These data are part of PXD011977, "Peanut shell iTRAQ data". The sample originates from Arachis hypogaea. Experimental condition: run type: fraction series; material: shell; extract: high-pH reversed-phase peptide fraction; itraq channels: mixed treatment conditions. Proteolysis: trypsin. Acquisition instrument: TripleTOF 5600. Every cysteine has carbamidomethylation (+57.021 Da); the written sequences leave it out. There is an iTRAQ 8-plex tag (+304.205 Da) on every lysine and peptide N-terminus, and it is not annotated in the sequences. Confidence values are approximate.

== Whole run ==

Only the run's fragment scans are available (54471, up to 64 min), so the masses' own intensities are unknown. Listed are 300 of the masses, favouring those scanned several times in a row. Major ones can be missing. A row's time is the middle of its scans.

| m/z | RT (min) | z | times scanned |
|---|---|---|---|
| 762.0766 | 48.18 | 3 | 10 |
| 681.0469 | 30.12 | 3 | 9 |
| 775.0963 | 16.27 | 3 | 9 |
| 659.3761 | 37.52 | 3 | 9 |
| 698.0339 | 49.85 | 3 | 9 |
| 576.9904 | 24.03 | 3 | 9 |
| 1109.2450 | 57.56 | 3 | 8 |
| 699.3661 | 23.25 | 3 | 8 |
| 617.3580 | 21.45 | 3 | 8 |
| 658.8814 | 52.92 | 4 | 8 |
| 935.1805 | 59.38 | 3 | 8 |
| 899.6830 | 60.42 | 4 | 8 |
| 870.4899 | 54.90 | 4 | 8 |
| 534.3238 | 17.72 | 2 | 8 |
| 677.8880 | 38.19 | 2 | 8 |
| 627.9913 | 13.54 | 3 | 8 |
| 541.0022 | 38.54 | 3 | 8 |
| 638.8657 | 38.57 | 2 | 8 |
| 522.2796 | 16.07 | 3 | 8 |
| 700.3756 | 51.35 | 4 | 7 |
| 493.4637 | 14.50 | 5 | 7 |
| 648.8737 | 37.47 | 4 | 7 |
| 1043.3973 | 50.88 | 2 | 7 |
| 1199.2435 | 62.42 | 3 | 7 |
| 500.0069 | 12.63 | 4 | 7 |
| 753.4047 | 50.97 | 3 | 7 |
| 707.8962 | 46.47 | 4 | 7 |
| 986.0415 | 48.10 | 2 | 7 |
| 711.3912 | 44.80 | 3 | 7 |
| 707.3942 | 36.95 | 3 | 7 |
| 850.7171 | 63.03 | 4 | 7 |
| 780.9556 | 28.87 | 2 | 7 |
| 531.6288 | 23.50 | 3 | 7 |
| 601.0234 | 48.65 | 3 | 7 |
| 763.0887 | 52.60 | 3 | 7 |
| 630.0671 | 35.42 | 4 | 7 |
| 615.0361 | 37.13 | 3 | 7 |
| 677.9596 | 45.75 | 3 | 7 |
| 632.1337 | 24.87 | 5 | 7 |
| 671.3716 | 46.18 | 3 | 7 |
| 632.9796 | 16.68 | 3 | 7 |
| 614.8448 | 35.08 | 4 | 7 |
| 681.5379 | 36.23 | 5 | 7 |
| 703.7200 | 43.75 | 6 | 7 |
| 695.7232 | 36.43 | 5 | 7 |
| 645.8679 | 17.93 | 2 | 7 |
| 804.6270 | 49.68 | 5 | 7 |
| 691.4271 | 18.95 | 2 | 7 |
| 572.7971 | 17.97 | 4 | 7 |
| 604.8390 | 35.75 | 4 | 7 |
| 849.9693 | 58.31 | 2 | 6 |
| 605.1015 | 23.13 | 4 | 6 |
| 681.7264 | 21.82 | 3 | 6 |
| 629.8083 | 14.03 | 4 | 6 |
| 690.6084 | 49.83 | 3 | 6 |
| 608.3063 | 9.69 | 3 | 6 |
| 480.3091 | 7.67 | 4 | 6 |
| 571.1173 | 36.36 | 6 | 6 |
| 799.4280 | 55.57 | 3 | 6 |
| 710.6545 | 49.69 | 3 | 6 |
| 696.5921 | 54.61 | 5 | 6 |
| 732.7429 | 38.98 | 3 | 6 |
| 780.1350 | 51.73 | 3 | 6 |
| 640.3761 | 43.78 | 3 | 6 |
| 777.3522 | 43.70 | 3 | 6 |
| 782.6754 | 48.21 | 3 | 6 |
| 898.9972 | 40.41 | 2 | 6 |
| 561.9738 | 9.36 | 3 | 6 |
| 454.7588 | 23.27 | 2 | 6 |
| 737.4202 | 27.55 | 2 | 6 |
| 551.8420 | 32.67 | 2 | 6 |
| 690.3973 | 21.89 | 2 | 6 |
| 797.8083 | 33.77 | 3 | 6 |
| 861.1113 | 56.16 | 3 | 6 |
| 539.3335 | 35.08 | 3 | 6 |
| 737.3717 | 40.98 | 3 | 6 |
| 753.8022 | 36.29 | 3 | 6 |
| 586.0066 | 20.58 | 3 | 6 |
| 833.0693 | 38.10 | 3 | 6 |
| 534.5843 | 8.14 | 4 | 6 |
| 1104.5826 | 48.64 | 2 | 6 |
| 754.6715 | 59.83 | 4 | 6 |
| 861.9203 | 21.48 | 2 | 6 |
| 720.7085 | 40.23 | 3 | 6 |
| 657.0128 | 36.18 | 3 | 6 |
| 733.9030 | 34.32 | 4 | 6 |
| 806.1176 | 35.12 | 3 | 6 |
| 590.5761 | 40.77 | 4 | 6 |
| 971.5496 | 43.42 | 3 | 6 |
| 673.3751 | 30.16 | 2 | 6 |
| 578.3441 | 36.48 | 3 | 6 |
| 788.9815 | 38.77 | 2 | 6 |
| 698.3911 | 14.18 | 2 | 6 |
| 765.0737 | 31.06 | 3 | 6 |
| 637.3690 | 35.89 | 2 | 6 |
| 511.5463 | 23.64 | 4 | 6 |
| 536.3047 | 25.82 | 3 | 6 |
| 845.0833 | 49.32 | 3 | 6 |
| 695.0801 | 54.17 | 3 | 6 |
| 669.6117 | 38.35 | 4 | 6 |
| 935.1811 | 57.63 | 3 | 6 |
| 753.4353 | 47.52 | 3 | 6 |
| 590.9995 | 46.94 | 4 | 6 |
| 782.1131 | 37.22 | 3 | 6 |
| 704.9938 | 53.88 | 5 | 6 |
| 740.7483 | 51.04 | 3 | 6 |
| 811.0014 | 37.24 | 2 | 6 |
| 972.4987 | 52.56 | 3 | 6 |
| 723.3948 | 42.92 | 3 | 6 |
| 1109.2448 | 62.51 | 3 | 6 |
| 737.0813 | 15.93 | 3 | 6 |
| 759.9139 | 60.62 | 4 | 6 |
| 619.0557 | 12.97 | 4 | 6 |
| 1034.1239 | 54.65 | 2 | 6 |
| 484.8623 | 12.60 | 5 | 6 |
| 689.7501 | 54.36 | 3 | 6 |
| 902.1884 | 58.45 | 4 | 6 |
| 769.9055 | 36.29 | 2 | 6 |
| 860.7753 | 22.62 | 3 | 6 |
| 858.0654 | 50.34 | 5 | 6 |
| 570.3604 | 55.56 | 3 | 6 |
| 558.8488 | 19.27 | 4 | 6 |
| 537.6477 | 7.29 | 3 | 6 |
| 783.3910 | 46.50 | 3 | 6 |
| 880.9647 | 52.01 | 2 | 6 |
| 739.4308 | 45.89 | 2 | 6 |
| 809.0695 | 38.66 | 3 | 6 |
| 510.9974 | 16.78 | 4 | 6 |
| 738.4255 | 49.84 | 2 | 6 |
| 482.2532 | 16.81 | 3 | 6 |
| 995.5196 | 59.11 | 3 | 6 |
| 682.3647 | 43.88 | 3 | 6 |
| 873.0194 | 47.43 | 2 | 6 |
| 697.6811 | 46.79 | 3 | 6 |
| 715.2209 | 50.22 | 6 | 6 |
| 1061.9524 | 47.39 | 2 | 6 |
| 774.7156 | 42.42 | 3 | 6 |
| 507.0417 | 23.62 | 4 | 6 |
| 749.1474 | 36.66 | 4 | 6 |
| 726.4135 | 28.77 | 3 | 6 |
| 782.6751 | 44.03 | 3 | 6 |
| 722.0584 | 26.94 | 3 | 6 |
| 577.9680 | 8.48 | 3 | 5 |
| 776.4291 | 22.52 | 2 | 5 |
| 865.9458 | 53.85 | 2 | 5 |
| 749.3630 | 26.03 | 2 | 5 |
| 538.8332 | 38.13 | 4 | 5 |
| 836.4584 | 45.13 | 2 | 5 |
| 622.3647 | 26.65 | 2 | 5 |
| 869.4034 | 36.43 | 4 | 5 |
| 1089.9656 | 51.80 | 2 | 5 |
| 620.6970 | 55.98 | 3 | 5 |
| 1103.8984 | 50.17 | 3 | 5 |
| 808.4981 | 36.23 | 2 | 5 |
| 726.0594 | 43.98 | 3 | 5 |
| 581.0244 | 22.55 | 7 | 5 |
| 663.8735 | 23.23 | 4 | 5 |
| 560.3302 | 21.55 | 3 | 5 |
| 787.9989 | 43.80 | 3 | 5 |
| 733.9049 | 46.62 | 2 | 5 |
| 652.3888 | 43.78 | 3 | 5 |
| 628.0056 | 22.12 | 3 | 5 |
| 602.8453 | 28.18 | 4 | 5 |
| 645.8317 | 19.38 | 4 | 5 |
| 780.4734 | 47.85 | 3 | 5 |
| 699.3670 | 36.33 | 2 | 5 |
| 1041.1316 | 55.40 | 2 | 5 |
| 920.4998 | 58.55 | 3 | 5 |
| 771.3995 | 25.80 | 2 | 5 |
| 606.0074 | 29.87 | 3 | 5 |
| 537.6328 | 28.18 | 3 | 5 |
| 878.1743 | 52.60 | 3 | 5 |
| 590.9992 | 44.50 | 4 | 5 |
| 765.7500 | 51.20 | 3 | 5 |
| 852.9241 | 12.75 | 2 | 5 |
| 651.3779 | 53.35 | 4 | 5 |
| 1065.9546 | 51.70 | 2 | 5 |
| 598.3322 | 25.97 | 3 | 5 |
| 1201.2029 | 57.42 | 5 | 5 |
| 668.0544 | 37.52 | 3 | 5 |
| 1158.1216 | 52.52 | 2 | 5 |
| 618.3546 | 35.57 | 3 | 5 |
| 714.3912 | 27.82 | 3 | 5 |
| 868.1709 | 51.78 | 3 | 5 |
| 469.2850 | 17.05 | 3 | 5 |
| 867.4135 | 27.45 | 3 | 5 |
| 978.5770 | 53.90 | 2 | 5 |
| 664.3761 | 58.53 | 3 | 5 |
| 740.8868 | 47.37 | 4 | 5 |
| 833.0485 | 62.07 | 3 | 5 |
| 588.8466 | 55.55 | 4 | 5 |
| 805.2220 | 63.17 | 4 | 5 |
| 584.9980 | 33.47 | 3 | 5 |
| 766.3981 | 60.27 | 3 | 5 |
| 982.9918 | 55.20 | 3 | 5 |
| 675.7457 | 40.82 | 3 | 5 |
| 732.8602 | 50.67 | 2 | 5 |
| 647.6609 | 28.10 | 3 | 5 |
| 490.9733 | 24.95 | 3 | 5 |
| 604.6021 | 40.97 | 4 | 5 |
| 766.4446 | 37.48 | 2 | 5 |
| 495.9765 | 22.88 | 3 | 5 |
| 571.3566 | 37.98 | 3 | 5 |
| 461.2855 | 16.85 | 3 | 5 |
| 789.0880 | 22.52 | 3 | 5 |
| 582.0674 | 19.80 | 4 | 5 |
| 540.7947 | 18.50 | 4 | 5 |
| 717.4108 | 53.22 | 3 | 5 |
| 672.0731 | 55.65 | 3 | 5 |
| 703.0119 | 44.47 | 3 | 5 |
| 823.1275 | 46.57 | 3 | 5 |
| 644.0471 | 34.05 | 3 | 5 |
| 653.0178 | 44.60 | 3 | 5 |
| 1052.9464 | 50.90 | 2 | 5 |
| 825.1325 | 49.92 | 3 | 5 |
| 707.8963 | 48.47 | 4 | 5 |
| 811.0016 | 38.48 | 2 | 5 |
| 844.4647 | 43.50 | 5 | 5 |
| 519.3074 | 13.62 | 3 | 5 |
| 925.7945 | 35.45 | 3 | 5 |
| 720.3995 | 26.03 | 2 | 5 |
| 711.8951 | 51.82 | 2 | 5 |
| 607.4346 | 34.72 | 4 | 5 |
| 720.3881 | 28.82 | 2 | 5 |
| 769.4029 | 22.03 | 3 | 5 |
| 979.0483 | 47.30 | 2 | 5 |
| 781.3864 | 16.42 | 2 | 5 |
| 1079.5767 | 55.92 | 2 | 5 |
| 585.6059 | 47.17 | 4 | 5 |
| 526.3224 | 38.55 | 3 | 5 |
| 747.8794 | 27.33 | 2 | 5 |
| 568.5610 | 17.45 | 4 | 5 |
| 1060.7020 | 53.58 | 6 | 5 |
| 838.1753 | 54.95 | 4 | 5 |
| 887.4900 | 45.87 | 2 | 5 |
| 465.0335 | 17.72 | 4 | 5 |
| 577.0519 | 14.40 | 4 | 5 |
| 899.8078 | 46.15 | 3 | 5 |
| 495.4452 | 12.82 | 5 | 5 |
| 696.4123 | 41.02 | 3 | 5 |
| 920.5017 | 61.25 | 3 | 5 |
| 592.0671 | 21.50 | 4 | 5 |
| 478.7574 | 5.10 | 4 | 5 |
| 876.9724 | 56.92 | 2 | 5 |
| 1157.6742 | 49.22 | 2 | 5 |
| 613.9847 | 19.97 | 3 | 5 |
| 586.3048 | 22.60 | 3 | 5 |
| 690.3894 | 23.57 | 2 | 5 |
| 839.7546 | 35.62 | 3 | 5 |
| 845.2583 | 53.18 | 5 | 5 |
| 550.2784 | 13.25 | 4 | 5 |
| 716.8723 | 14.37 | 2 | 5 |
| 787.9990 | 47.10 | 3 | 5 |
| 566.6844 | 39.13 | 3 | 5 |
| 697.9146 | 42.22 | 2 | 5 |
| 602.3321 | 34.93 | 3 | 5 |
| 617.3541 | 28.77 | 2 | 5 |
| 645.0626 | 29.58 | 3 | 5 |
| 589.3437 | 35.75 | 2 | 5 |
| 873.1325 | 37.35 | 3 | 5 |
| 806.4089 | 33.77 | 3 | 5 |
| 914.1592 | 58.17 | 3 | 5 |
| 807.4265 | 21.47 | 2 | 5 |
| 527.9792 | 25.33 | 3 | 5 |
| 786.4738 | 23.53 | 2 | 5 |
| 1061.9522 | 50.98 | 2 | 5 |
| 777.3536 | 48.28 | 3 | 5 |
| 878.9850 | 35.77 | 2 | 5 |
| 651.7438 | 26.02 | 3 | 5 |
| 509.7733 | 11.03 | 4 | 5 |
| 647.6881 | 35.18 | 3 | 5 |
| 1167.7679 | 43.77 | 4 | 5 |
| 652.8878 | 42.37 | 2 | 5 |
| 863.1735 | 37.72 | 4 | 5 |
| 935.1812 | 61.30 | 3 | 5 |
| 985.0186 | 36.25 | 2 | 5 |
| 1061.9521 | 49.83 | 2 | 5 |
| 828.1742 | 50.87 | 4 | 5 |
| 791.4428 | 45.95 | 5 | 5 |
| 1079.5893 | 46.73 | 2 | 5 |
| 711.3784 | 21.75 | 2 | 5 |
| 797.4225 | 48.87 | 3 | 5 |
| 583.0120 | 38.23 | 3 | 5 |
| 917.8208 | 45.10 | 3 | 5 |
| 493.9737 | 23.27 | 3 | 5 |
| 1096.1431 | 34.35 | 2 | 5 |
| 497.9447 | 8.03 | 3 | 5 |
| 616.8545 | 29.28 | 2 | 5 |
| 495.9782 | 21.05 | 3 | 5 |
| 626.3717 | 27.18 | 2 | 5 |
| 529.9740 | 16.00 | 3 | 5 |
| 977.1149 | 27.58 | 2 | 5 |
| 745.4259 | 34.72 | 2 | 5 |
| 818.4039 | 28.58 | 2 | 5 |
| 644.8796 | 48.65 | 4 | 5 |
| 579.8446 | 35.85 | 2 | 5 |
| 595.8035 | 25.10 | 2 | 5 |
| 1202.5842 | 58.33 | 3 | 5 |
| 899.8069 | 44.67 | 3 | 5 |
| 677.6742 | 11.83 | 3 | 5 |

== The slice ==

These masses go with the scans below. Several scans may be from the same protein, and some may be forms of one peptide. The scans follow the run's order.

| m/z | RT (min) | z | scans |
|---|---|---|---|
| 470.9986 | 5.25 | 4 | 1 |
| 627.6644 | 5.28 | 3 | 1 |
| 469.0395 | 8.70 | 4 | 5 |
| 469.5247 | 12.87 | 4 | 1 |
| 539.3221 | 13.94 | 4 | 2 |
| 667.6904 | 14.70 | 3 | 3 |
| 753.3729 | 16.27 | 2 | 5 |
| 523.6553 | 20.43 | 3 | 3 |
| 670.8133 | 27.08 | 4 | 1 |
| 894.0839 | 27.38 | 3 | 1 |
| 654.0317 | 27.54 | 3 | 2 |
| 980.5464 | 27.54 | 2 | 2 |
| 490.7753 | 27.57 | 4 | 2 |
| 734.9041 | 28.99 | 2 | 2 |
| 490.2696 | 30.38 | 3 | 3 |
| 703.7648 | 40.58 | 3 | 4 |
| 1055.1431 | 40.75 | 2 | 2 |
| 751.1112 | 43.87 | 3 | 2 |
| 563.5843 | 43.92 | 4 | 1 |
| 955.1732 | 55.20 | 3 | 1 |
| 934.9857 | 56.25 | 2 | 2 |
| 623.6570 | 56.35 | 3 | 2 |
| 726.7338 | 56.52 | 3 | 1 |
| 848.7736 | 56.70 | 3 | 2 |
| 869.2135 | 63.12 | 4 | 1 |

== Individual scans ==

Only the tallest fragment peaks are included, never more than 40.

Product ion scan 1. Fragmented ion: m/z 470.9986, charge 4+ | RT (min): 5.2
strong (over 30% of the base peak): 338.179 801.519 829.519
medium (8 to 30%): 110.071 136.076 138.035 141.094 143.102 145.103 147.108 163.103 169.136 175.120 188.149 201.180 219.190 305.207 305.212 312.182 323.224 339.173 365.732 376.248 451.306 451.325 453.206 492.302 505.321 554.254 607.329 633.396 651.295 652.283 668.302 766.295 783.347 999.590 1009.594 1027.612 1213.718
Top candidate: ATRPVPTADNTDYR (prob. 0.99)
Source protein: Amine oxidase (Ahy_B01g055824, A0A445AXA0)
Peaks accounted for:
175.120	y1
338.179	y2
453.206	y3
554.254	y4
668.302	y5
376.248	b1
633.396	b3
365.732	b4 2+
829.519	b5
1027.612	b7
766.295	y6-NH3
1009.594	b7-H2O
801.519	a5
136.076	imm Y
305.212	cleaved tag

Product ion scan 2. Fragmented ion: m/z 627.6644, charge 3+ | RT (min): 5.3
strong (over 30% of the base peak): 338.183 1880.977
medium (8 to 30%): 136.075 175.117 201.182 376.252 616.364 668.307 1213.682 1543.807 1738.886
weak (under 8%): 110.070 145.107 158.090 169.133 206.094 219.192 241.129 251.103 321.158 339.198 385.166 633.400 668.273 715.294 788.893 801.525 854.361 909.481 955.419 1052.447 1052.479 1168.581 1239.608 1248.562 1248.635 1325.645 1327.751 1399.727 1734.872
The same neutral mass as scan 1, in a different charge state and at about the same time. The peaks in common include that scan's b1, b3, y1, y2 and y5.
Top candidate: ATRPVPTADNTDYR (prob. 0.99)
Source protein: Amine oxidase (Ahy_B01g055824, A0A445AXA0)
Peaks accounted for:
175.117	y1
338.183	y2
668.307	y5
854.361	y7
955.419	y8
1052.479	y9
1248.562	y11
376.252	b1
633.400	b3
1213.682	b9
1327.751	b10
1543.807	b12
158.090	y1-NH3
321.158	y2-NH3
616.364	b3-NH3
1880.977	precursor
136.075	imm Y

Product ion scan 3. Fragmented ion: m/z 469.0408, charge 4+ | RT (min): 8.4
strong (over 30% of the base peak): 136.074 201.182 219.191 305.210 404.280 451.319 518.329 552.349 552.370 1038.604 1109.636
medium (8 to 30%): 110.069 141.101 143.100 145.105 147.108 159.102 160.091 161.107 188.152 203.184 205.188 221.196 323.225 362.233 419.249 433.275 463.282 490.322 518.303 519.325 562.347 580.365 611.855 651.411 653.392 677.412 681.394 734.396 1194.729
Top candidate: GKEDALVTK (prob. 0.99)
Source protein: Mediator of RNA polymerase II transcription subunit 36a (Ahy_A03g016818, A0A445E4F1)
Peaks accounted for:
451.319	y1
552.370	y2
362.233	b1
1038.604	b4
1109.636	b5
611.855	b6 2+
305.210	cleaved tag

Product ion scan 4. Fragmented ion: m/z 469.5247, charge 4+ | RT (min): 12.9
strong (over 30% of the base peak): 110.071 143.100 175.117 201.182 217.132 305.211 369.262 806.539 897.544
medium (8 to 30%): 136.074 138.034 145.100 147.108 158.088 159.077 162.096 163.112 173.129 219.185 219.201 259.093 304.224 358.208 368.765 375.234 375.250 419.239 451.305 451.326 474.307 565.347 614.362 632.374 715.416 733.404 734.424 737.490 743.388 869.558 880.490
Top candidate: KCPFTGTVSIR as its M+1 isotope (prob. 0.99)
Source protein: Small ribosomal subunit protein uS17 (Ahy_A03g012524, A0A445DTK9)
Peaks accounted for:
175.117	y1
375.234	y3
474.307	y4
632.374	y6
880.490	y8
369.262	b1 2+
897.544	b2
358.208	y3-NH3
614.362	y6-H2O
715.416	y7-H2O
869.558	a2
305.211	cleaved tag

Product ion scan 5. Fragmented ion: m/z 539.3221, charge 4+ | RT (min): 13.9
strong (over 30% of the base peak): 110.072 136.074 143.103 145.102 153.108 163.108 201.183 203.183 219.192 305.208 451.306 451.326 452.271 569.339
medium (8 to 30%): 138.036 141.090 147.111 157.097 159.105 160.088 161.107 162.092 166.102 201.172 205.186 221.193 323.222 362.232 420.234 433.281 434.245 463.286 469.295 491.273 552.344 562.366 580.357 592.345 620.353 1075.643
Top candidate: unassigned

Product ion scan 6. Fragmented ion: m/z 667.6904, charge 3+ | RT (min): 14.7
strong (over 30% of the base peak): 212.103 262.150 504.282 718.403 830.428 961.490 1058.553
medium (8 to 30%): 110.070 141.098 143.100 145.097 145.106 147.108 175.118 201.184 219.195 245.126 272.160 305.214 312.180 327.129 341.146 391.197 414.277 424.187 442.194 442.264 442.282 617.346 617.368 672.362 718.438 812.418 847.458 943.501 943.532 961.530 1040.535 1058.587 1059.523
Top candidate: HTETGIPNETILESR (prob. 0.99)
Source protein: Amine oxidase (Ahy_B01g055824, A0A445AXA0)
Peaks accounted for:
175.118	y1
262.150	y2
391.197	y3
504.282	y4
617.368	y5
718.403	y6
847.458	y7
961.490	y8
1058.553	y9
442.264	b1
272.160	b2 2+
672.362	b3
830.428	b5
943.501	b6
245.126	y2-NH3
1040.535	y9-H2O
812.418	b5-H2O
414.277	a1
212.103	int. PN
341.146	int. PNE
442.194	int. PNET
110.070	imm H
305.214	cleaved tag

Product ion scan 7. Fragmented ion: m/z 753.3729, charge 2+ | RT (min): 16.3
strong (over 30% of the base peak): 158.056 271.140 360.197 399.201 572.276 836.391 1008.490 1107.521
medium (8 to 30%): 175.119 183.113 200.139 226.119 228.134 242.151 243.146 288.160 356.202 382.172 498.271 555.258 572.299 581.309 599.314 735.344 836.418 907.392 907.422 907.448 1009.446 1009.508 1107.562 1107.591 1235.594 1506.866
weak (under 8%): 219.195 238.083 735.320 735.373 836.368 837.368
Top candidate: EACNGARHMR (prob. 0.55)
Source protein: Disease resistance RPP13-like protein (Ahy_A02g007648, A0A445ED85), if the peptide is right
Peaks accounted for:
175.119	y1
599.314	y4
836.391	b5
907.422	b6
581.309	y4-H2O

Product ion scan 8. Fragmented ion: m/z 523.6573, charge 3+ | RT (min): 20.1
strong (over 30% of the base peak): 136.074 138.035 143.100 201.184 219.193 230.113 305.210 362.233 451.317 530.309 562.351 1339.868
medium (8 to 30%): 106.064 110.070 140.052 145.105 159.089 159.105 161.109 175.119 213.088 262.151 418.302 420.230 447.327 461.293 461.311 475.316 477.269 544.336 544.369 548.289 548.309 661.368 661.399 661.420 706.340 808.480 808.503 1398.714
Top candidate: GISVFVKPN (prob. 0.99)
Source protein: Subtilisin-like protease SBT5.3 (Ahy_A04g021562, A0A445DKS8)
Peaks accounted for:
230.113	y2
362.233	b1
475.316	b2
562.351	b3
661.420	b4
808.480	b5
1339.868	b7
213.088	y2-NH3
544.336	b3-H2O
447.327	a2

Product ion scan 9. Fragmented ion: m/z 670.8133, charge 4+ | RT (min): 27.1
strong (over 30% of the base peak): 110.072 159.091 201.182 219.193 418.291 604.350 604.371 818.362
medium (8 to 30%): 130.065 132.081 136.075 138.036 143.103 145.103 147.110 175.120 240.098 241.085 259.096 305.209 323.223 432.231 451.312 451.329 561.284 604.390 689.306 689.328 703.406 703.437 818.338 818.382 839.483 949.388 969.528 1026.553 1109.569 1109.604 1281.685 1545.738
Top candidate: IGEVHEGTATMDWMEQEQER (prob. 0.99)
Source protein: Elongation factor G, chloroplastic (Ahy_B01g053859, A0A445ASQ8)
Peaks accounted for:
175.120	y1
689.328	y5
818.362	y6
949.388	y7
418.291	b1
604.371	b3
703.437	b4
969.528	b6
1026.553	b7
1545.738	b12
1109.604	b8-H2O
1281.685	b10-H2O
110.072	imm H
159.091	imm W

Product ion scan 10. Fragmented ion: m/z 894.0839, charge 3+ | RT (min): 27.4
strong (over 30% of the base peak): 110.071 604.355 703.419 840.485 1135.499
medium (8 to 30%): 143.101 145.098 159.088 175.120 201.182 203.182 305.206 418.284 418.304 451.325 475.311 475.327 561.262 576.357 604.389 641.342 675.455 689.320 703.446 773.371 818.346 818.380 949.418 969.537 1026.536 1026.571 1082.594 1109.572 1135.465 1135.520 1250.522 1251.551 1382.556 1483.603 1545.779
The same neutral mass as scan 9, in a different charge state and at about the same time. Recurring here: that scan's b6, b7, y1, y5 and y6.
Top candidate: IGEVHEGTATMDWMEQEQER (prob. 0.99)
Source protein: Elongation factor G, chloroplastic (Ahy_B01g053859, A0A445ASQ8)
Peaks accounted for:
175.120	y1
561.262	y4
689.320	y5
818.380	y6
949.418	y7
1135.499	y8
1250.522	y9
418.304	b1
475.311	b2
604.355	b3
703.419	b4
840.485	b5
969.537	b6
1026.536	b7
1545.779	b12
773.371	b12 2+
1109.572	b8-H2O
641.342	b10-H2O 2+
576.357	a3
110.071	imm H

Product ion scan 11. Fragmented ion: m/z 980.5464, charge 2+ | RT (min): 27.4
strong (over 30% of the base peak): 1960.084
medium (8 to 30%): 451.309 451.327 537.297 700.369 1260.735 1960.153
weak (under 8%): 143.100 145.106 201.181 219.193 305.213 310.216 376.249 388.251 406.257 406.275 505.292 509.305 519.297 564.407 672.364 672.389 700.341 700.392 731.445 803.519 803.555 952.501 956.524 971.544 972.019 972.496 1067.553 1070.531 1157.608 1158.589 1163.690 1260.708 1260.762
Top candidate: TMYPSWSPAAIK (prob. 0.99)
Source protein: Subtilisin-like protease SBT5.3 (Ahy_A04g021562, A0A445DKS8)
Peaks accounted for:
564.407	y2
803.519	y5
1163.690	y8
1260.735	y9
406.257	b1
537.297	b2
700.369	b3
1070.531	b6
519.297	b2-H2O
509.305	a2
672.364	a3
971.544	precursor-H2O 2+
972.019	precursor-NH3 2+
1960.084	precursor
305.213	cleaved tag

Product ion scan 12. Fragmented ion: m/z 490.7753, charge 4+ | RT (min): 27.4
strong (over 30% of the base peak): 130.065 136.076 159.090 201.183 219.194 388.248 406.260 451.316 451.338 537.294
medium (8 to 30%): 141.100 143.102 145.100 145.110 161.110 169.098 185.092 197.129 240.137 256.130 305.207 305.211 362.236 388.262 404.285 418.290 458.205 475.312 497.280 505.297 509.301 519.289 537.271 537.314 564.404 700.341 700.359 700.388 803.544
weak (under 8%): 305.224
The same neutral mass as scan 11, in a different charge state and at about the same time. Recurring here: scan 11's b1, b2, b3 and y2.
Top candidate: TMYPSWSPAAIK (prob. 0.99)
Source protein: Subtilisin-like protease SBT5.3 (Ahy_A04g021562, A0A445DKS8)
Peaks accounted for:
451.316	y1
564.404	y2
803.544	y5
406.260	b1
537.294	b2
700.359	b3
519.289	b2-H2O
509.301	a2
169.098	int. PA
185.092	int. PS
256.130	int. SPA
458.205	int. PSWS
136.076	imm Y
159.090	imm W
305.211	cleaved tag

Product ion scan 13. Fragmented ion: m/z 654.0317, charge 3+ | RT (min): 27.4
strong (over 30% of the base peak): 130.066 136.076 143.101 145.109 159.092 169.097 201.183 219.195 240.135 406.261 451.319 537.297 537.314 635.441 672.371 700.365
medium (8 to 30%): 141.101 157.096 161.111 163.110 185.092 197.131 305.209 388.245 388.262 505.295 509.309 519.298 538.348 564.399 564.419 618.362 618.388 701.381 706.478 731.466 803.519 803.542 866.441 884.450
Same neutral mass as scan 12, at another charge and at about the same time. The peaks in common include that scan's b1, b2, b3, y1 and y2.
Top candidate: TMYPSWSPAAIK (prob. 0.99)
Source protein: Subtilisin-like protease SBT5.3 (Ahy_A04g021562, A0A445DKS8)
Peaks accounted for:
451.319	y1
564.399	y2
635.441	y3
706.478	y4
406.261	b1
537.297	b2
700.365	b3
884.450	b5
866.441	b5-H2O
509.309	a2
672.371	a3
141.101	int. PA-CO
157.096	int. PS-CO
169.097	int. PA
185.092	int. PS
240.135	int. PAA
136.076	imm Y
159.092	imm W

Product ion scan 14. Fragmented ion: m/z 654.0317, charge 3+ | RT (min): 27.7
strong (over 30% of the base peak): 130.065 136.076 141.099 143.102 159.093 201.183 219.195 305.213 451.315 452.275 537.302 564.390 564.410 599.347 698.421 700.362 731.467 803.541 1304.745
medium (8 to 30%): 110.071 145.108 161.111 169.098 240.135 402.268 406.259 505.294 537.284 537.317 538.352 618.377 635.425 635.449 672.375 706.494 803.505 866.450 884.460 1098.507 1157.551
Same precursor as scan 13 and at about the same time. Recurring here: that scan's b1, b2, b3, b5, y1, y2 and y3.
Top candidate: TMYPSWSPAAIK (prob. 0.99)
Source protein: Subtilisin-like protease SBT5.3 (Ahy_A04g021562, A0A445DKS8)
Peaks accounted for:
451.315	y1
564.410	y2
635.449	y3
803.541	y5
402.268	y5 2+
406.259	b1
537.302	b2
700.362	b3
884.460	b5
1157.551	b7
866.450	b5-H2O
672.375	a3
169.098	int. PA
240.135	int. PAA
136.076	imm Y
159.093	imm W
305.213	cleaved tag

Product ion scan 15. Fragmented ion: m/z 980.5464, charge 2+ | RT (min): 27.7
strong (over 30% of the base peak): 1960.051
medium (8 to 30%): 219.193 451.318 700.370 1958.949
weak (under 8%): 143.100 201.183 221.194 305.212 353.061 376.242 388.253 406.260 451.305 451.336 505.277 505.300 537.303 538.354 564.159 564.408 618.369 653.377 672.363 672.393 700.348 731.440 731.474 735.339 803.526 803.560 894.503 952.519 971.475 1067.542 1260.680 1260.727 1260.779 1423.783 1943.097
The same precursor as scan 11 and at about the same time. Recurring here: that scan's b1, b2, b3, y2, y5 and y9.
Top candidate: TMYPSWSPAAIK (prob. 0.99)
Source protein: Subtilisin-like protease SBT5.3 (Ahy_A04g021562, A0A445DKS8)
Peaks accounted for:
451.318	y1
564.408	y2
803.526	y5
1260.727	y9
1423.783	y10
406.260	b1
537.303	b2
700.370	b3
672.363	a3
305.212	cleaved tag

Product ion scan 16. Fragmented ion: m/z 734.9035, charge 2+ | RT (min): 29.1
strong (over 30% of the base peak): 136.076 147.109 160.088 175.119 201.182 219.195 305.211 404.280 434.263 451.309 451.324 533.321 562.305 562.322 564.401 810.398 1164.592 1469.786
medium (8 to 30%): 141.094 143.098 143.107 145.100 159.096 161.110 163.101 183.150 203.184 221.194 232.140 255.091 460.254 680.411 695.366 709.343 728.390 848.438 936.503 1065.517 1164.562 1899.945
Top candidate: VEFVTEVEGR (prob. 0.90)
Source protein: Ferredoxin thioredoxin reductase alpha chain domain-containing protein (Ahy_A05g023592, A0A445D470)
Peaks accounted for:
175.119	y1
232.140	y2
460.254	y4
1065.517	y9
404.280	b1
533.321	b2
305.211	cleaved tag

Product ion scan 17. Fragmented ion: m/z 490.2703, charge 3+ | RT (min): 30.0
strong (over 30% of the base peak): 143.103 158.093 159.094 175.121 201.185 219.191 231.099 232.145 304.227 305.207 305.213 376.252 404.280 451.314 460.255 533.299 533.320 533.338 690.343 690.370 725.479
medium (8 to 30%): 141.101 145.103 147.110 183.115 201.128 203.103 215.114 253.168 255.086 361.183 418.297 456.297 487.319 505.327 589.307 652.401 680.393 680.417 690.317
The same neutral mass as scan 16, in a different charge state. Shared peaks include scan 16's b1, b2, y1 and y4.
Top candidate: VEFVTEVEGR (prob. 0.99)
Source protein: Ferredoxin thioredoxin reductase alpha chain domain-containing protein (Ahy_A05g023592, A0A445D470)
Peaks accounted for:
175.121	y1
361.183	y3
460.255	y4
690.343	y6
404.280	b1
533.320	b2
680.393	b3
158.093	y1-NH3
215.114	y2-NH3
505.327	a2
652.401	a3
305.213	cleaved tag

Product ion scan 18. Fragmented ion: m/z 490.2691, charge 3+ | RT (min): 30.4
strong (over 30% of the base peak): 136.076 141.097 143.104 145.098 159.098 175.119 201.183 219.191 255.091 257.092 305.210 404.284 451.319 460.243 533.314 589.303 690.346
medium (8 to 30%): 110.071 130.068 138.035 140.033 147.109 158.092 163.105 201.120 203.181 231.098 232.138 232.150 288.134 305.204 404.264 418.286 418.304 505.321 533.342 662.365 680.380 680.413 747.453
Same precursor as scan 17 and at about the same time. Shared peaks include that scan's b1, b2, b3, y1, y4 and y6.
Top candidate: VEFVTEVEGR (prob. 0.99)
Source protein: Ferredoxin thioredoxin reductase alpha chain domain-containing protein (Ahy_A05g023592, A0A445D470)
Peaks accounted for:
175.119	y1
232.138	y2
460.243	y4
589.303	y5
690.346	y6
404.284	b1
533.314	b2
680.380	b3
158.092	y1-NH3
505.321	a2
305.210	cleaved tag

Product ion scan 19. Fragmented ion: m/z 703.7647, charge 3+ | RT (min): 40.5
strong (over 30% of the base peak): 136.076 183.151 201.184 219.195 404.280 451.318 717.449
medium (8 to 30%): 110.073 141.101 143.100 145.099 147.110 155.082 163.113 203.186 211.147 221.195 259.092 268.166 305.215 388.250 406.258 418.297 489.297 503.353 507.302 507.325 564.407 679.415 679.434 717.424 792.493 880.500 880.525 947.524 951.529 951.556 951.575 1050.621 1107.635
Top candidate: TTPIYAVGPLIDIK (prob. 0.99)
Source protein: Glycosyltransferase (Ahy_A07g032883, A0A445C7P6)
Peaks accounted for:
451.318	y1
564.407	y2
679.434	y3
406.258	b1
507.302	b2
717.449	b4
880.500	b5
951.556	b6
1050.621	b7
1107.635	b8
388.250	y4-NH3 2+
489.297	b2-H2O
155.082	int. GP
183.151	int. PI-CO
211.147	int. PI
268.166	int. GPL
136.076	imm Y
305.215	cleaved tag

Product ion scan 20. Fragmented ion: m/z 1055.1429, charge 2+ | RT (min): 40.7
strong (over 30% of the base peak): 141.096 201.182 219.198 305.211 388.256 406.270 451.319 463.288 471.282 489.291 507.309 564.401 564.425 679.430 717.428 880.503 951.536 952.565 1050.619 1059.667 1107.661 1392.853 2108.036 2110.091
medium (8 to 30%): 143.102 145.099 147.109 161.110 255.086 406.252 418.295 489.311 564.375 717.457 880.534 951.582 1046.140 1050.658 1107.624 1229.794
The same neutral mass as scan 19, in a different charge state and at about the same time. The peaks in common include that scan's b4, b5, b6, b7, b8, y1, y2 and y3.
Top candidate: TTPIYAVGPLIDIK (prob. 0.99)
Source protein: Glycosyltransferase (Ahy_A07g032883, A0A445C7P6)
Peaks accounted for:
451.319	y1
564.401	y2
679.430	y3
1059.667	y7
1229.794	y9
1392.853	y10
507.309	b2
717.457	b4
880.503	b5
951.536	b6
1050.619	b7
1107.624	b8
489.291	b2-H2O
1046.140	precursor-H2O 2+
305.211	cleaved tag

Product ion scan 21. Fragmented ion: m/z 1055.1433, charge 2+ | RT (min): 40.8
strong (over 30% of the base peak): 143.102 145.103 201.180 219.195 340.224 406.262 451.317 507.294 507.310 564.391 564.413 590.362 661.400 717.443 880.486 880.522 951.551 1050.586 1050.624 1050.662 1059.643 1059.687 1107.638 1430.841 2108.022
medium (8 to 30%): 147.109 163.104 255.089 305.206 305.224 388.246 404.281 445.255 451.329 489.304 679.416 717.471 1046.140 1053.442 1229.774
Same neutral mass as scan 19, at another charge and at about the same time. Shared peaks include scan 19's b1, b2, b4, b6, b7, b8, y1 and y2.
Top candidate: TTPIYAVGPLIDIK (prob. 0.99)
Source protein: Glycosyltransferase (Ahy_A07g032883, A0A445C7P6)
Peaks accounted for:
451.317	y1
564.413	y2
679.416	y3
1059.687	y7
1229.774	y9
406.262	b1
507.310	b2
717.443	b4
880.522	b5
951.551	b6
1050.624	b7
1107.638	b8
1430.841	b11
489.304	b2-H2O
1046.140	precursor-H2O 2+

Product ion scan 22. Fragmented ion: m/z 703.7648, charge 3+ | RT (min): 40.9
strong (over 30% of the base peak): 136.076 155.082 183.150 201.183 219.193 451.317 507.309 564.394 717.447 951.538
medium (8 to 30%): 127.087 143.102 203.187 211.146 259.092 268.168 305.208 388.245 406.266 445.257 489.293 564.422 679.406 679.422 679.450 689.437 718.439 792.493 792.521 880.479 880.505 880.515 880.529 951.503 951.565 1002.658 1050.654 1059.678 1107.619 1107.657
The same precursor as scan 19 and at about the same time. The peaks in common include that scan's b2, b4, b5, b6, b8, y1, y2 and y3.
Top candidate: TTPIYAVGPLIDIK (prob. 0.99)
Source protein: Glycosyltransferase (Ahy_A07g032883, A0A445C7P6)
Peaks accounted for:
451.317	y1
564.394	y2
679.422	y3
792.521	y4
1002.658	y6
1059.678	y7
406.266	b1
507.309	b2
717.447	b4
880.505	b5
951.538	b6
1107.619	b8
388.245	y4-NH3 2+
489.293	b2-H2O
127.087	int. GP-CO
155.082	int. GP
183.150	int. PI-CO
211.146	int. PI
136.076	imm Y

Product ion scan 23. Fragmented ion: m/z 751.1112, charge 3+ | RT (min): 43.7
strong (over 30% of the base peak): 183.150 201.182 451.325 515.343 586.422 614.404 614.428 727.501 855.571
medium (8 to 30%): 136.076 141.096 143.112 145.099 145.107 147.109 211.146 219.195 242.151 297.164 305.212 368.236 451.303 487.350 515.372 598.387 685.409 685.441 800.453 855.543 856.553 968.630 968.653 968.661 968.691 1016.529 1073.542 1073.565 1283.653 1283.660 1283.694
Top candidate: PLVIQLPIGSEDSFK (prob. 0.99)
Source protein: Elongation factor G, chloroplastic (Ahy_B01g053859, A0A445ASQ8)
Peaks accounted for:
451.325	y1
598.387	y2
685.409	y3
800.453	y4
1016.529	y6
1073.542	y7
1283.694	y9
515.343	b2
614.428	b3
727.501	b4
855.571	b5
968.653	b6
487.350	a2
586.422	a3
183.150	int. LP-CO
211.146	int. LP
242.151	int. IQ

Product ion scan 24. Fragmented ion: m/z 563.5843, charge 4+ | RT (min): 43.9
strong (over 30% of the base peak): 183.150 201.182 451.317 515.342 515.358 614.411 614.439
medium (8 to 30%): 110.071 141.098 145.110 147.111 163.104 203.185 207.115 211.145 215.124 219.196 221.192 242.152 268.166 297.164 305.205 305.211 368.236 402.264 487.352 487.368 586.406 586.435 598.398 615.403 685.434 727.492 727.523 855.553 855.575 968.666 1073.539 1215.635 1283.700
The same neutral mass as scan 23, at another charge and at about the same time. Recurring here: scan 23's b2, b4, b5, y1, y2, y7 and y9.
Top candidate: PLVIQLPIGSEDSFK (prob. 0.99)
Source protein: Elongation factor G, chloroplastic (Ahy_B01g053859, A0A445ASQ8)
Peaks accounted for:
451.317	y1
598.398	y2
1073.539	y7
1283.700	y9
402.264	b1
515.342	b2
614.411	b3
727.492	b4
855.553	b5
487.352	a2
586.435	a3
268.166	int. PIG
305.211	cleaved tag

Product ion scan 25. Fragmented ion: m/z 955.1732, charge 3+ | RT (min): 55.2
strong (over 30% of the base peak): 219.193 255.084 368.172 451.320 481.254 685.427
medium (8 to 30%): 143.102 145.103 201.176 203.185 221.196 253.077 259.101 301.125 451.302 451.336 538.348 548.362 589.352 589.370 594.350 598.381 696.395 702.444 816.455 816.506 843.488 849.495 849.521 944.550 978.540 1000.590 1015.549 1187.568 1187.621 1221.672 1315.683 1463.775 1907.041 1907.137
Top candidate: GNLLFEQDQNWDVALMSFK (prob. 0.99)
Source protein: Signal recognition particle subunit SRP68 (Ahy_B08g089044, A0A444XXH6)
Peaks accounted for:
451.320	y1
598.381	y2
685.427	y3
816.455	y4
1000.590	y6
589.352	b3
702.444	b4
849.521	b5
978.540	b6

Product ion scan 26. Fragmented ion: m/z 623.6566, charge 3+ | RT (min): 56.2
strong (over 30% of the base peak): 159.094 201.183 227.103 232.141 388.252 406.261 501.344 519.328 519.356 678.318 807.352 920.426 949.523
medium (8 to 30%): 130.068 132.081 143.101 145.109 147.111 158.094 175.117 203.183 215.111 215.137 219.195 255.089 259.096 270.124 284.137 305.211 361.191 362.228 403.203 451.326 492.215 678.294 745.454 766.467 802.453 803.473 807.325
Top candidate: TLPEGFLEWMEGR (prob. 0.99)
Source protein: Glycosyltransferase (Ahy_A07g032883, A0A445C7P6)
Peaks accounted for:
175.117	y1
232.141	y2
492.215	y4
678.294	y5
807.352	y6
920.426	y7
406.261	b1
745.454	b4
802.453	b5
949.523	b6
158.094	y1-NH3
215.111	y2-NH3
159.094	imm W
305.211	cleaved tag

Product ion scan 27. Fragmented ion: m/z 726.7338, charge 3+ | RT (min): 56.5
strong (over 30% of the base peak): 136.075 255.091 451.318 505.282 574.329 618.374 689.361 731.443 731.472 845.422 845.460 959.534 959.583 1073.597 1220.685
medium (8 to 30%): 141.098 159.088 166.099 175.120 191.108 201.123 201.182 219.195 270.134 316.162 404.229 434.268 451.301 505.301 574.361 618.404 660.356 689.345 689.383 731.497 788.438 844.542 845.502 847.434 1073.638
Top candidate: EALLLDNFLGVDGLATGR (prob. 0.90)
Source protein: WHIM1 domain-containing protein (Ahy_A05g022336, A0A445D0I6)
Peaks accounted for:
175.120	y1
404.229	y4
574.329	y6
689.361	y7
788.438	y8
845.460	y9
505.301	b2
618.374	b3
731.472	b4
844.542	b5
959.583	b6
1073.597	b7
1220.685	b8
316.162	y3-NH3

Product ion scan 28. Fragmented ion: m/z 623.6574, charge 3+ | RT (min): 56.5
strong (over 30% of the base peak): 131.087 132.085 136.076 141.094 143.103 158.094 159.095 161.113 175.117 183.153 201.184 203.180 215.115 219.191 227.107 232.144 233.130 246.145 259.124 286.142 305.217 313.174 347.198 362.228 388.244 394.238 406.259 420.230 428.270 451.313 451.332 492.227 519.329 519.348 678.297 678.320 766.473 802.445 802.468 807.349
The same precursor as scan 26 and at about the same time. Shared peaks include that scan's b1, b5, y1, y2, y4, y5 and y6.
Top candidate: TLPEGFLEWMEGR (prob. 0.99)
Source protein: Glycosyltransferase (Ahy_A07g032883, A0A445C7P6)
Peaks accounted for:
175.117	y1
232.144	y2
492.227	y4
678.297	y5
807.349	y6
406.259	b1
519.348	b2
802.468	b5
158.094	y1-NH3
215.115	y2-NH3
159.095	imm W
305.217	cleaved tag

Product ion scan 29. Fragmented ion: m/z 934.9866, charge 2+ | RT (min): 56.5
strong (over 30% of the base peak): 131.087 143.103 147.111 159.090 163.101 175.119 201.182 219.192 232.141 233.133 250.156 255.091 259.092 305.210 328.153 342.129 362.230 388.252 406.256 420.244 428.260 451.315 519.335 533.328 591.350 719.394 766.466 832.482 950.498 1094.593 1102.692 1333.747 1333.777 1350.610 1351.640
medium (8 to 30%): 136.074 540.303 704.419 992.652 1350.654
The same neutral mass as scan 28, at another charge and at about the same time. Recurring here: scan 28's b1, b2, y1 and y2.
Top candidate: TLPEGFLEWMEGR (prob. 0.90)
Source protein: Glycosyltransferase (Ahy_A07g032883, A0A445C7P6)
Peaks accounted for:
175.119	y1
232.141	y2
1350.610	y11
406.256	b1
519.335	b2
159.090	imm W
305.210	cleaved tag

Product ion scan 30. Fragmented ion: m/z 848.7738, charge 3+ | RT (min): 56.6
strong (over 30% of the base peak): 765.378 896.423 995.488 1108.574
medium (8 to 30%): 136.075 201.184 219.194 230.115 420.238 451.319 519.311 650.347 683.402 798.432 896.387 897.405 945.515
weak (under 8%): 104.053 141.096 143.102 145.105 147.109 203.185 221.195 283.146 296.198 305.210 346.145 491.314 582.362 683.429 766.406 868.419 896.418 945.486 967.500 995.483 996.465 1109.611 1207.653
Top candidate: DVMDMVLVTQYFDTMK (prob. 0.99)
Source protein: a variant or close relative of Band 7 domain-containing protein (Ahy_A04g017727, A0A445DBZ0)
Peaks accounted for:
451.319	y1
582.362	y2
683.402	y3
798.432	y4
945.515	y5
420.238	b1
519.311	b2
650.347	b3
765.378	b4
896.418	b5
995.483	b6
1108.574	b7
1207.653	b8
766.406	y10-H2O 2+
491.314	a2
868.419	a5
230.115	int. TQ
346.145	int. VMD
104.053	imm M
136.075	imm Y

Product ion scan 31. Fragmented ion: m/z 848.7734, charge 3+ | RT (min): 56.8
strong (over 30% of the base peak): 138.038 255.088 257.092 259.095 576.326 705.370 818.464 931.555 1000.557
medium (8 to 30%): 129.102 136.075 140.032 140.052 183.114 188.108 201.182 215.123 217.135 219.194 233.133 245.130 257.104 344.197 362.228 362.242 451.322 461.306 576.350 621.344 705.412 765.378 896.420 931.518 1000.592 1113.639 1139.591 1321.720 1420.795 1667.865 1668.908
The same precursor as scan 30 and at about the same time. Recurring here: that scan's b4, b5 and y1.
Top candidate: DVMDMVLVTQYFDTMK (prob. 0.60)
Source protein: a variant or close relative of Band 7 domain-containing protein (Ahy_A04g017727, A0A445DBZ0), if the peptide is right
Peaks accounted for:
451.322	y1
765.378	b4
896.420	b5
136.075	imm Y

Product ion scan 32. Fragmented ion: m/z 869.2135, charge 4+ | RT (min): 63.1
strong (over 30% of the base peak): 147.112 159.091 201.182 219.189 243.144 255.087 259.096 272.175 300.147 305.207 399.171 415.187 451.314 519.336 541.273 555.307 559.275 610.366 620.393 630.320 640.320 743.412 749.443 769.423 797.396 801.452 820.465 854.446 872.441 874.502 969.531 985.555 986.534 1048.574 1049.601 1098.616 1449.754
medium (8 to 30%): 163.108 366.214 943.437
Top candidate: TLTEALN(+0.98)SGQEATAQEALELLIELAGTEPR (prob. 0.75); TLTEALNSGQEATAQEALELLIELAGTEPR as its M+1 isotope (prob. 0.10)
The extra dalton could be deamidation or an isotope peak.
Source protein: TOG domain-containing protein (Ahy_B06g084214, A0A444YRE2)
Peaks accounted for, assuming the first:
272.175	y2
559.275	y5
630.320	y6
743.412	y7
872.441	y8
1098.616	y10
519.336	b2
620.393	b3
749.443	b4
820.465	b5
1048.574	b7
1449.754	b11
541.273	y5-H2O
854.446	y8-H2O

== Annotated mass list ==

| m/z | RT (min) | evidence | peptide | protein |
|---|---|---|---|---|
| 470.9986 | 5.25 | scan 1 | ATRPVPTADNTDYR | Amine oxidase (A0A445AXA0) |
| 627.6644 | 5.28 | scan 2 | ATRPVPTADNTDYR | Amine oxidase (A0A445AXA0) |
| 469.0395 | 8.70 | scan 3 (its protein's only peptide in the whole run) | GKEDALVTK | Mediator of RNA polymerase II transcription subunit 36a (A0A445E4F1) (rests on one peptide) |
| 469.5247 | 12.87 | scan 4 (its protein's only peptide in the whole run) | KCPFTGTVSIR as its M+1 isotope | Small ribosomal subunit protein uS17 (A0A445DTK9) (rests on one peptide) |
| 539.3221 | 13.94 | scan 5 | unassigned | - |
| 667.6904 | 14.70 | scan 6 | HTETGIPNETILESR | Amine oxidase (A0A445AXA0) |
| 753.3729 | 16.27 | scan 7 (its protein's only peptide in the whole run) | EACNGARHMR (uncertain) | Disease resistance RPP13-like protein (A0A445ED85), if the peptide is right (rests on one peptide) |
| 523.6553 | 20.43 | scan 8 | GISVFVKPN | Subtilisin-like protease SBT5.3 (A0A445DKS8) |
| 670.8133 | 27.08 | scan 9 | IGEVHEGTATMDWMEQEQER | Elongation factor G, chloroplastic (A0A445ASQ8) |
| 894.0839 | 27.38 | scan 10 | IGEVHEGTATMDWMEQEQER | Elongation factor G, chloroplastic (A0A445ASQ8) |
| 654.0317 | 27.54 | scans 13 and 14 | TMYPSWSPAAIK | Subtilisin-like protease SBT5.3 (A0A445DKS8) |
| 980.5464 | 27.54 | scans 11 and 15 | TMYPSWSPAAIK | Subtilisin-like protease SBT5.3 (A0A445DKS8) |
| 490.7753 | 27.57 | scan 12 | TMYPSWSPAAIK | Subtilisin-like protease SBT5.3 (A0A445DKS8) |
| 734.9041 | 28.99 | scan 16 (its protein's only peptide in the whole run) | VEFVTEVEGR | Ferredoxin thioredoxin reductase alpha chain domain-containing protein (A0A445D470) (rests on one peptide) |
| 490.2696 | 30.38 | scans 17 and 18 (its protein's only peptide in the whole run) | VEFVTEVEGR | Ferredoxin thioredoxin reductase alpha chain domain-containing protein (A0A445D470) (rests on one peptide) |
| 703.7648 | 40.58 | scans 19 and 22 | TTPIYAVGPLIDIK | Glycosyltransferase (A0A445C7P6) |
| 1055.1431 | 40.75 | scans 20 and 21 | TTPIYAVGPLIDIK | Glycosyltransferase (A0A445C7P6) |
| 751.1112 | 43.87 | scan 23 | PLVIQLPIGSEDSFK | Elongation factor G, chloroplastic (A0A445ASQ8) |
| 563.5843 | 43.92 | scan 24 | PLVIQLPIGSEDSFK | Elongation factor G, chloroplastic (A0A445ASQ8) |
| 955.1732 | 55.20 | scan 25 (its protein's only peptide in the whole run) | GNLLFEQDQNWDVALMSFK | Signal recognition particle subunit SRP68 (A0A444XXH6) (rests on one peptide) |
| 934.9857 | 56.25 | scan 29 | TLPEGFLEWMEGR | Glycosyltransferase (A0A445C7P6) |
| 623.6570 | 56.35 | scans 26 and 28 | TLPEGFLEWMEGR | Glycosyltransferase (A0A445C7P6) |
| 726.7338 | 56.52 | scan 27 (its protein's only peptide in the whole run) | EALLLDNFLGVDGLATGR | WHIM1 domain-containing protein (A0A445D0I6) (rests on one peptide) |
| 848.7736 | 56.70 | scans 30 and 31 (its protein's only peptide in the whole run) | DVMDMVLVTQYFDTMK | a variant or close relative of Band 7 domain-containing protein (A0A445DBZ0) (rests on one peptide) |
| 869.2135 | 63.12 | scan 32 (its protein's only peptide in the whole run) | TLTEALN(+0.98)SGQEATAQEALELLIELAGTEPR (uncertain) | TOG domain-containing protein (A0A444YRE2) (rests on one peptide) |

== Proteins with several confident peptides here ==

- Scans 1, 2 and 6: 2 peptides of Amine oxidase (Ahy_B01g055824, A0A445AXA0). These scans cover residues 218-231 and 382-396 of its 674 residues.
- Scans 8, 11, 12, 13, 14 and 15: 2 peptides of Subtilisin-like protease SBT5.3 (Ahy_A04g021562, A0A445DKS8). These scans cover residues 570-581 and 707-715 of its 767 residues.
- Scans 9, 10, 23 and 24: 2 peptides of Elongation factor G, chloroplastic (Ahy_B01g053859, A0A445ASQ8). These scans cover residues 124-143 and 243-257 of its 781 residues.
- Scans 19, 20, 21, 22, 26, 28 and 29: 2 peptides of Glycosyltransferase (Ahy_A07g032883, A0A445C7P6). These scans cover residues 236-249 and 322-334 of its 466 residues.